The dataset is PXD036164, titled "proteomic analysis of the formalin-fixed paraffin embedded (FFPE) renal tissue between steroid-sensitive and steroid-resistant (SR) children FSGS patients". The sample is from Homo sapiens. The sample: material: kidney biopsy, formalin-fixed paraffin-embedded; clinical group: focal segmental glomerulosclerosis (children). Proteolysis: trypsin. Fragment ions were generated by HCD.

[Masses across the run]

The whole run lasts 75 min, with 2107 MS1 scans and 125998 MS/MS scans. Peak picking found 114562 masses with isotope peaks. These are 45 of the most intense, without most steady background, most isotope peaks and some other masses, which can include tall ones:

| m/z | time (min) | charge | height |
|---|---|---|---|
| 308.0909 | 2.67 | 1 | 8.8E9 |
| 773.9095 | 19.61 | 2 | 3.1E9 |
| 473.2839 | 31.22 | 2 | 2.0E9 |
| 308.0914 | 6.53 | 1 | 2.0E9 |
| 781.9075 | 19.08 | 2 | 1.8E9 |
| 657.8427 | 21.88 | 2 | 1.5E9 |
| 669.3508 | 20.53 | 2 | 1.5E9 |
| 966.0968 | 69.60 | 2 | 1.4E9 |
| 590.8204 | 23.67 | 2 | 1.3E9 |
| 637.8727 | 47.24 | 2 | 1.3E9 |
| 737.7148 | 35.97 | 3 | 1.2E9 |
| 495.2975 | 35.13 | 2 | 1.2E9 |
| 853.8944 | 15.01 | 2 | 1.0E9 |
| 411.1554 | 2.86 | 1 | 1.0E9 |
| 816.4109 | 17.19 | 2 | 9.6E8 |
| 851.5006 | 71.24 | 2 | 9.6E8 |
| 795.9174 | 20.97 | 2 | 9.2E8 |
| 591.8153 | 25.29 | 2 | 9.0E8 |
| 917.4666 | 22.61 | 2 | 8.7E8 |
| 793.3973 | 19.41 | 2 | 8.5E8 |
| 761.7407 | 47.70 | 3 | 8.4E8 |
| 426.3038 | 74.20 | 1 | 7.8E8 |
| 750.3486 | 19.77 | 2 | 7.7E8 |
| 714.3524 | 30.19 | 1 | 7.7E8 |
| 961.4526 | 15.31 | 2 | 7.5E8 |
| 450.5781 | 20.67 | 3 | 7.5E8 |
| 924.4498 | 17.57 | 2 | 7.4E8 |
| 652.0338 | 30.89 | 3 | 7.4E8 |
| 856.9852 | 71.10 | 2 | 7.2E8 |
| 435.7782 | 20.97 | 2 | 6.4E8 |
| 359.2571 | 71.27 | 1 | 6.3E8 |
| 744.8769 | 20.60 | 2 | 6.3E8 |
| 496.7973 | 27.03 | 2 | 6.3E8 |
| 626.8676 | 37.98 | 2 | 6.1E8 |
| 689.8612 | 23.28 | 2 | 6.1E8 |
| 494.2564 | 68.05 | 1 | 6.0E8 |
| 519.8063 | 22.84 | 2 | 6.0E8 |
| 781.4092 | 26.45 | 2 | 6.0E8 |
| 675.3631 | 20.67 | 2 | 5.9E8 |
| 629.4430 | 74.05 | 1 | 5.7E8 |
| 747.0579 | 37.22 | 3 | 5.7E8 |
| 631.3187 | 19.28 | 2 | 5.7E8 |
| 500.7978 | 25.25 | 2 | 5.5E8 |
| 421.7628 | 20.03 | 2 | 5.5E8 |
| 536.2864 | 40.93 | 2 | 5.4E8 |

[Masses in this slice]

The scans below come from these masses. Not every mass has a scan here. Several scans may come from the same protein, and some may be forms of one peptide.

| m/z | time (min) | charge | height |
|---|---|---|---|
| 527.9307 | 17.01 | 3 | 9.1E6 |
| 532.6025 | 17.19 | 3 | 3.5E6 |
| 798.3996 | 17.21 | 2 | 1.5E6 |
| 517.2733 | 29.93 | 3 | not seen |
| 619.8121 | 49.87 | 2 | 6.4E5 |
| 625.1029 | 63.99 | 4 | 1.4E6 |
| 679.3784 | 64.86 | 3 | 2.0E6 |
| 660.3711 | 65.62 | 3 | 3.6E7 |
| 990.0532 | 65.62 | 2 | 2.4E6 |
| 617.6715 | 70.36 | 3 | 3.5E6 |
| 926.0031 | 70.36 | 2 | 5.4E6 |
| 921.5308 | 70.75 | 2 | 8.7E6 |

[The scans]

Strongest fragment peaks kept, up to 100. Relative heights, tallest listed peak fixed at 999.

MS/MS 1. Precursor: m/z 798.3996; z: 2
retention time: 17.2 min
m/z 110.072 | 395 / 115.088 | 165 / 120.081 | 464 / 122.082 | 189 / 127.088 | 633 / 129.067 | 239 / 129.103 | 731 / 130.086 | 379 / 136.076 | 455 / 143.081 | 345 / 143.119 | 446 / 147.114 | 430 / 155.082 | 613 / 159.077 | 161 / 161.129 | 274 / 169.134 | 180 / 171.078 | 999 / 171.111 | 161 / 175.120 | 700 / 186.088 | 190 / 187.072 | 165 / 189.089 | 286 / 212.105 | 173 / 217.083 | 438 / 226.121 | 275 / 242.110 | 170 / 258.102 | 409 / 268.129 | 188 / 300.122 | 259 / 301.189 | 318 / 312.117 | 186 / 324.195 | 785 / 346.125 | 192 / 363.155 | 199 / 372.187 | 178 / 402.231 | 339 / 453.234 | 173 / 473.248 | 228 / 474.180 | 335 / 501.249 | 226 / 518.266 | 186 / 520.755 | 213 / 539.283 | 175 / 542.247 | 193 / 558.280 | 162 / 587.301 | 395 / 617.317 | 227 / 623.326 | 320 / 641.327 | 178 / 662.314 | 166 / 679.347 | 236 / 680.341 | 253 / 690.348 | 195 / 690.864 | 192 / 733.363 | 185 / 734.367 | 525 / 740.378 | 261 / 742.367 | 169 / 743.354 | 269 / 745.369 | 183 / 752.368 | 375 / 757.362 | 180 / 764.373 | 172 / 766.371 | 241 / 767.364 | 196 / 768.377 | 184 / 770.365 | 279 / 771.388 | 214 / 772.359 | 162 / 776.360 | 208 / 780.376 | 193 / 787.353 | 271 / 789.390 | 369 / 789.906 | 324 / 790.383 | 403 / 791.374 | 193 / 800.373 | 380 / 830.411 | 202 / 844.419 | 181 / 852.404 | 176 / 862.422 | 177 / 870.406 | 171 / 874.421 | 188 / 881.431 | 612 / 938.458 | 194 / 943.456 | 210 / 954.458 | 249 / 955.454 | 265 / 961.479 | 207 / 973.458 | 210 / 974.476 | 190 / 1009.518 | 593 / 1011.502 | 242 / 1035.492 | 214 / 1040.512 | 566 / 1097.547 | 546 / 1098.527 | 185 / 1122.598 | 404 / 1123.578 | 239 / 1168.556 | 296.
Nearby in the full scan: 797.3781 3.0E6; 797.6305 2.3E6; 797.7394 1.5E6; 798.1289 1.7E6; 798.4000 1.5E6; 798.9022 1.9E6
Matches:
1. SEEQLKEEGIEYK[Methyl] [40%]
2. SEEQLKEEGIE[Methyl]YK [20%]
From: Dihydrolipoyl dehydrogenase, mitochondrial (DLD, P09622), if the peptide is right
Assigned peaks (first sequence): 161.129 y1, 324.195 y2, 453.234 y3, 752.368 y6, 881.431 y7, 1009.518 y8, 1122.598 y9, 690.348 y11²⁺, 217.083 b2, 346.125 b3, 474.180 b4, 844.419 b7, 973.458 b8, 143.119 y1-H2O, 734.367 y6-H2O, 617.317 y10-NH3²⁺, 955.454 b8-H2O, 189.089 a2, 789.390 prec-H2O²⁺, 136.076 Imm-Y

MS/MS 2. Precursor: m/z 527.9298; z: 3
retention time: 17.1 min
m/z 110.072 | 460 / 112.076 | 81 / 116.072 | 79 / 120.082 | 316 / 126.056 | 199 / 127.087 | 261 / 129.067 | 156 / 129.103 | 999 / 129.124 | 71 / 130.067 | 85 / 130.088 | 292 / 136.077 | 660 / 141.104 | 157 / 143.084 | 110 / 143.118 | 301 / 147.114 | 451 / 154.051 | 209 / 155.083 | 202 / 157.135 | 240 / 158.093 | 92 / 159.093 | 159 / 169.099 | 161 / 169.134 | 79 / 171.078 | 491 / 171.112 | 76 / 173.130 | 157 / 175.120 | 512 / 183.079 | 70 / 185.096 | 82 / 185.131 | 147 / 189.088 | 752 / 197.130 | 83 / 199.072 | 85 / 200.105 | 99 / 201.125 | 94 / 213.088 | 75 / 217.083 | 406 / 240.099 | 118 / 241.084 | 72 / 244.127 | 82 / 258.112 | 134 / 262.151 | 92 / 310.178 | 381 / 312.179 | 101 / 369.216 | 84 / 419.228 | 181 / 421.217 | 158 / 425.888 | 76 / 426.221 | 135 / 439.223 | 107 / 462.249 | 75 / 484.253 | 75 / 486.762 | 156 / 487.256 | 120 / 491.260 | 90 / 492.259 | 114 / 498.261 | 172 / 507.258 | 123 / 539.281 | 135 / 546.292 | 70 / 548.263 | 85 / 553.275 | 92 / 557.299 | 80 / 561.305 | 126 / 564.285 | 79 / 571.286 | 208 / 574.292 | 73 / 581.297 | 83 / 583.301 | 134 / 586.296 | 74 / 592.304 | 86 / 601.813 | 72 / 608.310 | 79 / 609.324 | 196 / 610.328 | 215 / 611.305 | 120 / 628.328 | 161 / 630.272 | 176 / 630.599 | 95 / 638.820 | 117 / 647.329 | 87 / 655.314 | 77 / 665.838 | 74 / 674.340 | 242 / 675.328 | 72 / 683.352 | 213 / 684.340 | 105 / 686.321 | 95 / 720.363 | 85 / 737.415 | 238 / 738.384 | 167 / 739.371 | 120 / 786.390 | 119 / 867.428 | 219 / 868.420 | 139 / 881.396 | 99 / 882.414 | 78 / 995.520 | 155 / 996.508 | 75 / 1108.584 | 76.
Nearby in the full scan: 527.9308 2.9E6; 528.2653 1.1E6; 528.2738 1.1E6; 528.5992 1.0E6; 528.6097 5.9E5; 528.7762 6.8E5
Matches:
1. SEEQLKEEGIEYK [99%]
From: Dihydrolipoyl dehydrogenase, mitochondrial (DLD, P09622)
Assigned peaks: 147.114 y1, 310.178 y2, 439.223 y3, 609.324 y5, 738.384 y6, 867.428 y7, 995.520 y8, 498.261 y8²⁺, 1108.584 y9, 683.352 y11²⁺, 217.083 b2, 129.103 y1-H2O, 130.088 y1-NH3, 421.217 y3-H2O, 592.304 y5-NH3, 720.363 y6-H2O, 546.292 y9-NH3²⁺, 610.328 y10-NH3²⁺, 674.340 y11-H2O²⁺, 739.371 y12-NH3²⁺, 199.072 b2-H2O, 189.088 a2, 136.077 Imm-Y

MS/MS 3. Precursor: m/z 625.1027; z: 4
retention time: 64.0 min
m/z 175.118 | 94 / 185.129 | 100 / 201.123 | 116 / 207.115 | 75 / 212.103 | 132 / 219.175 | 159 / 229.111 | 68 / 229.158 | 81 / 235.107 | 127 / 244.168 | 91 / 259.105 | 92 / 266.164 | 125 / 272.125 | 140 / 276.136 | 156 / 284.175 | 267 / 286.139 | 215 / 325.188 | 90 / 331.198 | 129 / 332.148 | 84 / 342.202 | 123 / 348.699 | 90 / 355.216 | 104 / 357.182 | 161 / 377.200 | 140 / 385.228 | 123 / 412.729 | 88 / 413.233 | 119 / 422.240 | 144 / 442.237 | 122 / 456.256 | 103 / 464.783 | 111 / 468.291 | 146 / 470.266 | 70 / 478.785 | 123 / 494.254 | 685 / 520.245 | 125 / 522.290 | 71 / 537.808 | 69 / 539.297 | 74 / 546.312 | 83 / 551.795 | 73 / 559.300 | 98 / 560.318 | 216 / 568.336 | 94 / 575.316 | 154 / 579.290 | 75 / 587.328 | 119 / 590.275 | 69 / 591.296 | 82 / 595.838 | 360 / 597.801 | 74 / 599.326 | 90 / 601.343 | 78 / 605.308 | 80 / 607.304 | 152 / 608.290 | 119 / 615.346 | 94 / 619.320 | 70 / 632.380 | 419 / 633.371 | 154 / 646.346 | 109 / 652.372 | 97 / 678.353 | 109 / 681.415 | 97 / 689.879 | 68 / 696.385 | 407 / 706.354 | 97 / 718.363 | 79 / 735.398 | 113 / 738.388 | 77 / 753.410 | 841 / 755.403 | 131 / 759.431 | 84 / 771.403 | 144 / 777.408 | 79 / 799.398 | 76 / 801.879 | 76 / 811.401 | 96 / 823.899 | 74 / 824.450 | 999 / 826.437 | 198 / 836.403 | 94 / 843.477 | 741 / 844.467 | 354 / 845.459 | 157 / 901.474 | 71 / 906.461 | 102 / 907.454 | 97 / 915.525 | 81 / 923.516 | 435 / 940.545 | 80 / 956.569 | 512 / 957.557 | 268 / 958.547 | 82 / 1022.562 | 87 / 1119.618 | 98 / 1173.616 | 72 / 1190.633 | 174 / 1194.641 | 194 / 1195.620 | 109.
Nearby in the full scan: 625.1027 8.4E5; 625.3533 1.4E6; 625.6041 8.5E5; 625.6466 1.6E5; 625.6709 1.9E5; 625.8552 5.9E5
Matches:
1. FQTK[Methyl]IPNIYAIGDVVAGPMLAHK [85%]
From: Dihydrolipoyl dehydrogenase, mitochondrial (DLD, P09622)
Assigned peaks: 284.175 y2, 468.291 y4, 599.326 y5, 696.385 y6, 348.699 y6²⁺, 753.410 y7, 377.200 y7²⁺, 824.450 y8, 412.729 y8²⁺, 923.516 y9, 1022.562 y10, 1194.641 y12, 689.879 y14²⁺, 771.403 y15²⁺, 276.136 b2, 632.380 b5, 843.477 b7, 422.240 b7²⁺, 956.569 b8, 478.785 b8²⁺, 1119.618 b9, 560.318 b9²⁺, 1190.633 b10, 595.838 b10²⁺, 652.372 b11²⁺, 738.388 b13²⁺, 266.164 y2-H2O, 259.105 b2-NH3, 615.346 b5-NH3, 826.437 b7-NH3, 413.233 b7-H2O²⁺, 470.266 b8-NH3²⁺, 551.795 b9-NH3²⁺, 1173.616 b10-NH3, 587.328 b10-NH3²⁺, 185.129 internal AI, 207.115 internal YA-CO, 212.103 internal PN, 235.107 internal YA, 244.168 internal TK[Methyl], 272.125 internal GDV, 286.139 internal IGD, 325.188 internal IPN

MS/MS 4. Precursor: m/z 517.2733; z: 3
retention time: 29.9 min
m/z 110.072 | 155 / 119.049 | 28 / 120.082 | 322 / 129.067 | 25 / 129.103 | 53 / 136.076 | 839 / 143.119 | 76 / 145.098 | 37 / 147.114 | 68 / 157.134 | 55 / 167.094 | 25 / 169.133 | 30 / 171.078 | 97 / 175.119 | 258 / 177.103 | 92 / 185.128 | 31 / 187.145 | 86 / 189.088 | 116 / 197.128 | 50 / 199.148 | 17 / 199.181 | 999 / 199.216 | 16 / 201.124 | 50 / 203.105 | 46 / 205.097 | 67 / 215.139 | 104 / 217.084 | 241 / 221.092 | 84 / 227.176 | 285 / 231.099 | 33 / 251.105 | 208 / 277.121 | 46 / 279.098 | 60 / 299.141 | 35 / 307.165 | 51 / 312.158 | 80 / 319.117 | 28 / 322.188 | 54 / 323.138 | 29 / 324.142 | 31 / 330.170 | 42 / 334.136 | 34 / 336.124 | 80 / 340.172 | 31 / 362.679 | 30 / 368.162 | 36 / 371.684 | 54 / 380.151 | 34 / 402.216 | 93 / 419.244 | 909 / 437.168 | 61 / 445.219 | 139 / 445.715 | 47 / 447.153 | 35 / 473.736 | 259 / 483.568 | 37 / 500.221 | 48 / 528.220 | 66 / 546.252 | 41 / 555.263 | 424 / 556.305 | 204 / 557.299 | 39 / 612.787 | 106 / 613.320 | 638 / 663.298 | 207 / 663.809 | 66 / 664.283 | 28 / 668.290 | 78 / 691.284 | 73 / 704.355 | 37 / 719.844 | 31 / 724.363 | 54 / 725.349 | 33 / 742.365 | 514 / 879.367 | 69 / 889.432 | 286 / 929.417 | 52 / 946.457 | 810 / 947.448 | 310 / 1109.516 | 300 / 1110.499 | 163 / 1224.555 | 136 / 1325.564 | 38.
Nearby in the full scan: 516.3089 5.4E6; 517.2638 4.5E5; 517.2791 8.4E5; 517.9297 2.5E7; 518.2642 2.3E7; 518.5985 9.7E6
Matches: no reliable match

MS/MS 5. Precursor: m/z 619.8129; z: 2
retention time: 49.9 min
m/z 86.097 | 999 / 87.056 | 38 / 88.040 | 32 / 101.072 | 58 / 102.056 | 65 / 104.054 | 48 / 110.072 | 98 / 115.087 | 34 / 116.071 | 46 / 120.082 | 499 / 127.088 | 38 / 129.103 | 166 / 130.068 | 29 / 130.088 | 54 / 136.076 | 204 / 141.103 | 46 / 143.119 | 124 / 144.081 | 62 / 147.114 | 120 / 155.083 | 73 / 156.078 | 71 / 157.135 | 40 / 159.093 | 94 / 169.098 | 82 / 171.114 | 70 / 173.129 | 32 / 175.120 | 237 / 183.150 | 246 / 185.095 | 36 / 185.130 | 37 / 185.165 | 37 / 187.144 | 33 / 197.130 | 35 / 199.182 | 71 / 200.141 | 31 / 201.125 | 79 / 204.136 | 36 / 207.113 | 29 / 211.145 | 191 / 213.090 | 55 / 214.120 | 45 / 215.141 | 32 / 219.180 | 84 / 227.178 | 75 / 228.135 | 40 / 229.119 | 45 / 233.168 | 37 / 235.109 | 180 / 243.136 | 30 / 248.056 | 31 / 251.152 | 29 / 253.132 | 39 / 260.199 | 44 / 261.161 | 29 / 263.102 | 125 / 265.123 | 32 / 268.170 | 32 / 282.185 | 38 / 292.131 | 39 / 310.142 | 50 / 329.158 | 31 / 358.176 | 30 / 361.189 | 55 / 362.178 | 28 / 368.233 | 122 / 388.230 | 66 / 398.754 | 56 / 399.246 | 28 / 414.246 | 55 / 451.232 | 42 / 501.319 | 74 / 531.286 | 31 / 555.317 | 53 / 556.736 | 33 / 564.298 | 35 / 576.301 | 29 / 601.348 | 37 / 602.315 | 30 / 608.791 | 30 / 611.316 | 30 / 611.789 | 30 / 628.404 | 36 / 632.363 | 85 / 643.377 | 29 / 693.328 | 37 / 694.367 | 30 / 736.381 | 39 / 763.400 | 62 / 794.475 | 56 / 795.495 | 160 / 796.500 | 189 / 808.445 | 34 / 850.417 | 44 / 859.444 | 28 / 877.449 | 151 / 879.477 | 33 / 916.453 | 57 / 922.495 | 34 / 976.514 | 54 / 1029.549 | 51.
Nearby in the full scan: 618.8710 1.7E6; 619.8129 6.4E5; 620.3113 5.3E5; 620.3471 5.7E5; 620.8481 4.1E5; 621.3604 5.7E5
Matches:
1. DFVNMMLGK[Formyl]R [75%]
From: Allograft inflammatory factor 1-like (AIF1L, Q9BQI0), if the peptide is right
Assigned peaks: 175.120 y1, 388.230 y3, 501.319 y4, 632.363 y5, 763.400 y6, 877.449 y7, 976.514 y8, 263.102 b2, 362.178 b3, 88.040 a1, 235.109 a2, 361.189 internal FVN, 86.097 Imm-L/I, 87.056 Imm-N, 104.054 Imm-M, 120.082 Imm-F

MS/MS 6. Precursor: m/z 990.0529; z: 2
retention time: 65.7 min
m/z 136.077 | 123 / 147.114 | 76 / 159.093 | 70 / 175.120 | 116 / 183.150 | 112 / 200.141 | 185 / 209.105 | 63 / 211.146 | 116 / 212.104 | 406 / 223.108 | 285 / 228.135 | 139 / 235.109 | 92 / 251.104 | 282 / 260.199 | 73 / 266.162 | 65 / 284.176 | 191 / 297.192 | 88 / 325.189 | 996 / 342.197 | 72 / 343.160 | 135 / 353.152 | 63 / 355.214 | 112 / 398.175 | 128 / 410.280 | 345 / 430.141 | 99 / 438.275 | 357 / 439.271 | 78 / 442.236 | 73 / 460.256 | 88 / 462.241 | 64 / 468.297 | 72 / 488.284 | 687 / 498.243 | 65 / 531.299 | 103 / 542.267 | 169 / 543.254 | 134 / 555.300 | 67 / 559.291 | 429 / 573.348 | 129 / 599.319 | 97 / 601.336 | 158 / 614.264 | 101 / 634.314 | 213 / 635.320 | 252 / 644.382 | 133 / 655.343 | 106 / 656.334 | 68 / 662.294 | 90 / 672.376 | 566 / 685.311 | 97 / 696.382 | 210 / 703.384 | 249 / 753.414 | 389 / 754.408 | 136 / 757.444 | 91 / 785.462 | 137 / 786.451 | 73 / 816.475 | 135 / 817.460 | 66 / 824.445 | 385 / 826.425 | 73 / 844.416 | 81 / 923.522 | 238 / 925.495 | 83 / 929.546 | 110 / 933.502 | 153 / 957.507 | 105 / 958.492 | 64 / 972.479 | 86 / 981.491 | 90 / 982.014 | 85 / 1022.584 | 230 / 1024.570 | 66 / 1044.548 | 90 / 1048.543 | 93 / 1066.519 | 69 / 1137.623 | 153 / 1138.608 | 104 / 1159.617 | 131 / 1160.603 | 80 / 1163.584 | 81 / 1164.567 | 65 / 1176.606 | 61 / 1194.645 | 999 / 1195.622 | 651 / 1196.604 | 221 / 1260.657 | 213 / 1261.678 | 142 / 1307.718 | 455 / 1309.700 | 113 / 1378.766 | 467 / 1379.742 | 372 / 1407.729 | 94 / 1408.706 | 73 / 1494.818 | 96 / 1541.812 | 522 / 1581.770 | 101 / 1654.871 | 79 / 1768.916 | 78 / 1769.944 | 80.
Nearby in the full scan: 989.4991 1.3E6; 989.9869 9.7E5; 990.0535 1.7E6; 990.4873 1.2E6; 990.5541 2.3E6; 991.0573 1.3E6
Against scan 3, this peptide measures about 518.29 Da lighter. Recurring here: scan 3's y2, y4, y6, y7, y8, y9, y10 and y12. Shifted by that mass: that scan's b7 to 325.189 (b3 here), b8 to 438.275 (b4 here), b9 to 601.336 (b5 here).
Matches:
1. IPNIYAIGDVVAGPMLAHK [99%]
From: Dihydrolipoyl dehydrogenase, mitochondrial (DLD, P09622)
Assigned peaks: 147.114 y1, 284.176 y2, 355.214 y3, 468.297 y4, 696.382 y6, 753.414 y7, 824.445 y8, 923.522 y9, 1022.584 y10, 1137.623 y11, 1194.645 y12, 1307.718 y13, 1378.766 y14, 1541.812 y15, 1654.871 y16, 1768.916 y17, 933.502 y18²⁺, 211.146 b2, 325.189 b3, 438.275 b4, 601.336 b5, 672.376 b6, 785.462 b7, 957.507 b9, 266.162 y2-H2O, 1176.606 y12-H2O, 655.343 b6-NH3, 1138.608 b11-NH3, 183.150 a2, 297.192 a3, 410.280 a4, 644.382 a6, 200.141 internal NI-CO, 209.105 internal AH, 212.104 internal PN, 228.135 internal NI, 235.109 internal YA, 462.241 internal NIYA, 559.291 internal PNIYA, 136.077 Imm-Y
Probably mixed in: SYFSSFTDDIISQPMLK (2+), giving 251.104 b2, 260.199 y2, 398.175 b3, 703.384 y6, 816.475 y7, 1159.617 y10, 1260.657 y11, 1407.729 y12

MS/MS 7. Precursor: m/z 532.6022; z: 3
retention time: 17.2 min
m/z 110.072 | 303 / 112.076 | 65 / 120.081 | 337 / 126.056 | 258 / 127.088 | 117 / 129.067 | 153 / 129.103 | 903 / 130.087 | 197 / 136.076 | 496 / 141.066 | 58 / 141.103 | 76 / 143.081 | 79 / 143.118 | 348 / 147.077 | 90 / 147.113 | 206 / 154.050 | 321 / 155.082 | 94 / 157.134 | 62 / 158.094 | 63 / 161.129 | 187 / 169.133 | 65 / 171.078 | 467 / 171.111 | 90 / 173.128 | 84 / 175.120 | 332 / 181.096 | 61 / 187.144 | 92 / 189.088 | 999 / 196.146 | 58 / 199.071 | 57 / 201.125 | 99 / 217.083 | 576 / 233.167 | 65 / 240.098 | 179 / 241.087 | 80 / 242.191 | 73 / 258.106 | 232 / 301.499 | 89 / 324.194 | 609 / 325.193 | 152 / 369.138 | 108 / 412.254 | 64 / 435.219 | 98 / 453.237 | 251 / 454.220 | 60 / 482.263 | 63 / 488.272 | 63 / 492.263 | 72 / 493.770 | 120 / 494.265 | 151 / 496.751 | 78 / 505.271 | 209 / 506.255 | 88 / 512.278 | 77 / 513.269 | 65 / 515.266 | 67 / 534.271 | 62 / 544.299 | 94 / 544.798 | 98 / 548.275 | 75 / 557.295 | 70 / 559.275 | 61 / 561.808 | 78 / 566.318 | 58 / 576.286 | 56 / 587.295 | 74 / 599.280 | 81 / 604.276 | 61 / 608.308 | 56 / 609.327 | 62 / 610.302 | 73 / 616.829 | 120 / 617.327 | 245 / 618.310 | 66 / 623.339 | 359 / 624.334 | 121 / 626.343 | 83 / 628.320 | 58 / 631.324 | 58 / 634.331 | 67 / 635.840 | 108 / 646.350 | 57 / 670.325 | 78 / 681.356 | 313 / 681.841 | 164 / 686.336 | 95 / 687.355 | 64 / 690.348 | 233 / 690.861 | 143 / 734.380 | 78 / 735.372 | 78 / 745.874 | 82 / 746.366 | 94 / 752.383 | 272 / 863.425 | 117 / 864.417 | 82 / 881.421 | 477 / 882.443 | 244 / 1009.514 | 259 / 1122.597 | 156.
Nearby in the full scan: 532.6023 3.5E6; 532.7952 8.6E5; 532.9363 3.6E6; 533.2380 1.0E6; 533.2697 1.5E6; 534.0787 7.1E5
Matches:
1. SEEQLKEEGIE[Methyl]YK [30%]
2. SEEQLKEEGIEYK[Methyl] [15%]
From: Dihydrolipoyl dehydrogenase, mitochondrial (DLD, P09622), if the peptide is right
Assigned peaks (first sequence): 147.113 y1, 453.237 y3, 566.318 y4, 623.339 y5, 752.383 y6, 881.421 y7, 1009.514 y8, 505.271 y8²⁺, 1122.597 y9, 561.808 y9²⁺, 690.348 y11²⁺, 217.083 b2, 129.103 y1-H2O, 130.087 y1-NH3, 147.077 y2-NH3²⁺, 435.219 y3-H2O, 734.380 y6-H2O, 863.425 y7-H2O, 496.751 y8-NH3²⁺, 616.829 y10-H2O²⁺, 617.327 y10-NH3²⁺, 681.356 y11-H2O²⁺, 681.841 y11-NH3²⁺, 745.874 y12-H2O²⁺, 746.366 y12-NH3²⁺, 199.071 b2-H2O, 189.088 a2, 136.076 Imm-Y

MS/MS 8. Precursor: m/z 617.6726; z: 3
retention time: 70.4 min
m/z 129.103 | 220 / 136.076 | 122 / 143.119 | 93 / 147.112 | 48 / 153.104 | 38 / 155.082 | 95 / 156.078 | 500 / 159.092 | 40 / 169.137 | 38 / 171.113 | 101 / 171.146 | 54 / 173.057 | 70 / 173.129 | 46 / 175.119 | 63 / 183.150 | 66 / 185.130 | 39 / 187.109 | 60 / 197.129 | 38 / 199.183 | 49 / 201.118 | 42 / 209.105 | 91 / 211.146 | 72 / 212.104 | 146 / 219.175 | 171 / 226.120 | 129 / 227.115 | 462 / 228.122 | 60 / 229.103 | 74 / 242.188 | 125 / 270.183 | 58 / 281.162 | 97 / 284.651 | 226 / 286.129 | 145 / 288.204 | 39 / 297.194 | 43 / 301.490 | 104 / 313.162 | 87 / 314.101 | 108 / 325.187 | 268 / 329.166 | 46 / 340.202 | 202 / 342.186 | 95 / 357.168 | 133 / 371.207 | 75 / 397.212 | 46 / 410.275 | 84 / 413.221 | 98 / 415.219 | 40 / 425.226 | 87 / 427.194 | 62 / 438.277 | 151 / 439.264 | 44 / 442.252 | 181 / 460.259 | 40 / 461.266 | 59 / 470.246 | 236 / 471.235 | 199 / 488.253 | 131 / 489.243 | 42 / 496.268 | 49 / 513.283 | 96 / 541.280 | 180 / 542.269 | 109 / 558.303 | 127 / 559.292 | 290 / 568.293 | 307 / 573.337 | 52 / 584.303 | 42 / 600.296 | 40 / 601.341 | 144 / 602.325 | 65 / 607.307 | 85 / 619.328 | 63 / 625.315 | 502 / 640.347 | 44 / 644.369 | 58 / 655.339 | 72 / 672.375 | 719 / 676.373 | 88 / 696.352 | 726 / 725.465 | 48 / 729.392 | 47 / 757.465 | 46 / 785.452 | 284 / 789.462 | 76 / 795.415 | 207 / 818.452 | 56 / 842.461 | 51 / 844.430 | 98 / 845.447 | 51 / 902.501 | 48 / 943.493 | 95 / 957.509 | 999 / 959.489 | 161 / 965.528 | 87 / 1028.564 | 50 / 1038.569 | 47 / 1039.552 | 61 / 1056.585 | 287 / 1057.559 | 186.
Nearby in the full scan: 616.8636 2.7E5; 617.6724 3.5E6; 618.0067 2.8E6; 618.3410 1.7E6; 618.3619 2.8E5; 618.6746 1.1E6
Relative to scan 6, this peptide measures about 128.10 Da lighter. The peaks in common include scan 6's b2, b3, b4, b5, b6, b7 and b9. Shifted by that mass: scan 6's y2 to 156.078 (y1 here), y3 to 227.115 (y2 here), y4 to 340.202 (y3 here), y6 to 568.293 (y5 here), y7 to 625.315 (y6 here).
Matches:
1. IPNIYAIGDVVAGPMLAH [99%]
From: Dihydrolipoyl dehydrogenase, mitochondrial (DLD, P09622)
Assigned peaks: 156.078 y1, 227.115 y2, 340.202 y3, 471.235 y4, 568.293 y5, 284.651 y5²⁺, 625.315 y6, 313.162 y6²⁺, 696.352 y7, 795.415 y8, 211.146 b2, 325.187 b3, 438.277 b4, 601.341 b5, 672.375 b6, 785.452 b7, 842.461 b8, 957.509 b9, 1056.585 b10, 209.105 y2-H2O, 584.303 b5-NH3, 655.339 b6-NH3, 1038.569 b10-H2O, 1039.552 b10-NH3, 183.150 a2, 297.194 a3, 757.465 a7, 143.119 internal IG-CO, 155.082 internal GP, 171.113 internal IG, 173.057 internal GD, 185.130 internal AI, 212.104 internal PN, 226.120 internal AGP, 229.103 internal PM, 270.183 internal VVA, 342.186 internal PML, 413.221 internal PMLA, 488.253 internal PNIY, 559.292 internal PNIYA, 136.076 Imm-Y

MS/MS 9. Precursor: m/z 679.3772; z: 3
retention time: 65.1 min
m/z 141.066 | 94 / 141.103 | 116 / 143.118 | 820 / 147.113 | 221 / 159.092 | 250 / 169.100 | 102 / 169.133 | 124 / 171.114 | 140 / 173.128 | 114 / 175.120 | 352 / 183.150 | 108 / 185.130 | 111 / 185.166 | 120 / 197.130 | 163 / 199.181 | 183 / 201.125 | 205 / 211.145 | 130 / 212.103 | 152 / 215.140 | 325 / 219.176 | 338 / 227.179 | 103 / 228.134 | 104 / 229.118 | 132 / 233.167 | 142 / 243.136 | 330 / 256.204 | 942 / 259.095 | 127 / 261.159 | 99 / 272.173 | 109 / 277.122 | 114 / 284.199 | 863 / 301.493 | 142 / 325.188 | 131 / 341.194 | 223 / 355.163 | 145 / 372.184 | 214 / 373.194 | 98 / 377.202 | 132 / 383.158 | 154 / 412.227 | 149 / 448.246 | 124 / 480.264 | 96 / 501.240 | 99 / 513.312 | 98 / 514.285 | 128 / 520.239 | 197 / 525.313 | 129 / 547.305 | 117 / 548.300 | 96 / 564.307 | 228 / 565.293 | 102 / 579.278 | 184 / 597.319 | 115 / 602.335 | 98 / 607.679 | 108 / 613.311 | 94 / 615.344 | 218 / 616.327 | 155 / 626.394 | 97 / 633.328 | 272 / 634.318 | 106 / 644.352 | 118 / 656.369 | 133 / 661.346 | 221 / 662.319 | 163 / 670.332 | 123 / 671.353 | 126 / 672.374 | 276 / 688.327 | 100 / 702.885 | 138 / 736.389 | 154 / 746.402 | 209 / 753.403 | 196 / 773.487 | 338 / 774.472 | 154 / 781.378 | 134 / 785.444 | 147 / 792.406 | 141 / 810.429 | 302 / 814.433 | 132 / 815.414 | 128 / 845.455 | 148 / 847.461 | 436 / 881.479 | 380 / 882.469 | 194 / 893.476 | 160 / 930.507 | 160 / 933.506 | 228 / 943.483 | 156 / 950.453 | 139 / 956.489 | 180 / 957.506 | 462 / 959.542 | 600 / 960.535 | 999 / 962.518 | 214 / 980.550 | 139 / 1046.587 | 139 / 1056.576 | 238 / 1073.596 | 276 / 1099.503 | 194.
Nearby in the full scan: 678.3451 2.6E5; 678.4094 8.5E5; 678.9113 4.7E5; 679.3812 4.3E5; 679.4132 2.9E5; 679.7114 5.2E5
Relative to scan 6, the neutral mass is about 57.02 Da heavier. Shared peaks include that scan's b2, b3, b6, b9 and y1. Moved by the same mass: that scan's y2 to 341.194, y3 to 412.227, y4 to 525.313, y6 to 753.403, y7 to 810.429.
Matches:
1. IPNIYAIGDVVAGPMLAH[Carbamidomethyl]K [90%]
From: Dihydrolipoyl dehydrogenase, mitochondrial (DLD, P09622)
Assigned peaks: 147.113 y1, 341.194 y2, 412.227 y3, 525.313 y4, 753.403 y6, 377.202 y6²⁺, 810.429 y7, 881.479 y8, 980.550 y9, 211.145 b2, 325.188 b3, 672.374 b6, 957.506 b9, 1056.576 b10, 736.389 y6-NH3, 847.461 y16-H2O²⁺, 183.150 a2

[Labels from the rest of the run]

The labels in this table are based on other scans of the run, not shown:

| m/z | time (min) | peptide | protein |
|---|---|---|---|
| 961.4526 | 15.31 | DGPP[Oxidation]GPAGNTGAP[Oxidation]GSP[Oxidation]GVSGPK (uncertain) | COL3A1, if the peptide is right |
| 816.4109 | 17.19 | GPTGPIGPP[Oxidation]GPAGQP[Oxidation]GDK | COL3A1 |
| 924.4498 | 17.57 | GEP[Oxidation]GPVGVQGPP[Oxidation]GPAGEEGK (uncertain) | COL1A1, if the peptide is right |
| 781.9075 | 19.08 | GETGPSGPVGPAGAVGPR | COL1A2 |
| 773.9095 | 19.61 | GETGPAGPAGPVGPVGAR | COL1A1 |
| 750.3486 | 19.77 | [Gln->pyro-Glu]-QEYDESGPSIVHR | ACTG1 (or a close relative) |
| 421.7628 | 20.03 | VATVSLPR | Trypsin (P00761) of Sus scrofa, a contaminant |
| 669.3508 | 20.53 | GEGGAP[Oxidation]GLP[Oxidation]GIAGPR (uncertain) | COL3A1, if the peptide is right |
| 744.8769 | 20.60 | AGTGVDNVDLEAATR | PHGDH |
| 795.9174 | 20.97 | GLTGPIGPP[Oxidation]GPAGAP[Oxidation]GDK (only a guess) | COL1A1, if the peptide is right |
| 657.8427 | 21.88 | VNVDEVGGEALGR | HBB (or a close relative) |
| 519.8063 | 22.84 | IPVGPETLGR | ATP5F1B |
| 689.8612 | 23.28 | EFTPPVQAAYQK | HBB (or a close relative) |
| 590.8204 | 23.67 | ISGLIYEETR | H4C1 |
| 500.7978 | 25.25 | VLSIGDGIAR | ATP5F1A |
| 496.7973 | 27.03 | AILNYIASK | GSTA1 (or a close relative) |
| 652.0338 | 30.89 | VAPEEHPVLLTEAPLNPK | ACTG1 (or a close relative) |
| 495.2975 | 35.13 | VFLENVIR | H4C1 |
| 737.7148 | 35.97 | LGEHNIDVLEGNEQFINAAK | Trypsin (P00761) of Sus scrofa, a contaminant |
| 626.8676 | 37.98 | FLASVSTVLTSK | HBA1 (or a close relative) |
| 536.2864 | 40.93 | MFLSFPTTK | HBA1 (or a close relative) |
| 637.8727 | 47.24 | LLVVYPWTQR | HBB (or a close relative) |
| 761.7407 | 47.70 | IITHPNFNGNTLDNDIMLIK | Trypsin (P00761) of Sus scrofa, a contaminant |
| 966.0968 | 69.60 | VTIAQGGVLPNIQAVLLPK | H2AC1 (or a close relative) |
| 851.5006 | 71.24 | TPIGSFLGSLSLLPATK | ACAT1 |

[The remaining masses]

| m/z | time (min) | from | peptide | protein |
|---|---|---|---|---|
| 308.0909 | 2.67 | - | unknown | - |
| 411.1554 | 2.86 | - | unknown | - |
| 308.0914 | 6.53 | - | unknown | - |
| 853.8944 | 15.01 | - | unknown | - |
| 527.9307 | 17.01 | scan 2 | SEEQLKEEGIEYK | DLD |
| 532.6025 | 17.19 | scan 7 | SEEQLKEEGIE[Methyl]YK (only a guess) | DLD, if the peptide is right |
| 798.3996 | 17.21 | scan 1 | SEEQLKEEGIEYK[Methyl] (only a guess) | DLD, if the peptide is right |
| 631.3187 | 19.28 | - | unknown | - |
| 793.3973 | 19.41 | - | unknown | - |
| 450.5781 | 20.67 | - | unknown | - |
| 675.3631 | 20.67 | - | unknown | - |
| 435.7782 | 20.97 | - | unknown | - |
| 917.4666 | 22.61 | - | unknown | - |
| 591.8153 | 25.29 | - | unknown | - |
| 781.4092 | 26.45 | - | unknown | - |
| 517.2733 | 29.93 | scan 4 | unknown | - |
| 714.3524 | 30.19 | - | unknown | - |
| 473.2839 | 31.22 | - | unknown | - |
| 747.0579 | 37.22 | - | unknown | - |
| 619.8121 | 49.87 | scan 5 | DFVNMMLGK[Formyl]R (uncertain) | AIF1L, if the peptide is right |
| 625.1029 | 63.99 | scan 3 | FQTK[Methyl]IPNIYAIGDVVAGPMLAHK | DLD |
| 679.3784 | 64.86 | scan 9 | IPNIYAIGDVVAGPMLAH[Carbamidomethyl]K | DLD |
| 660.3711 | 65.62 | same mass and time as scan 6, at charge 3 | IPNIYAIGDVVAGPMLAHK | DLD |
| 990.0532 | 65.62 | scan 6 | IPNIYAIGDVVAGPMLAHK | DLD |
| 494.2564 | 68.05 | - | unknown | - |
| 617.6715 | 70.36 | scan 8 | IPNIYAIGDVVAGPMLAH | DLD |
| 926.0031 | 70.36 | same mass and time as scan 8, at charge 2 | IPNIYAIGDVVAGPMLAH | DLD |
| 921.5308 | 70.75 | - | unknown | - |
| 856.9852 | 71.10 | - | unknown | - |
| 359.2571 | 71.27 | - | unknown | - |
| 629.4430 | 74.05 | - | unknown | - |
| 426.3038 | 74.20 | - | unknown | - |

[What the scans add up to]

- Scans 2, 3, 6, 8 and 9: 4 peptides of Dihydrolipoyl dehydrogenase, mitochondrial (DLD, P09622). These scans cover residues 343-365 and 405-417 of its 509 residues. Scans 1 and 7 may belong here too.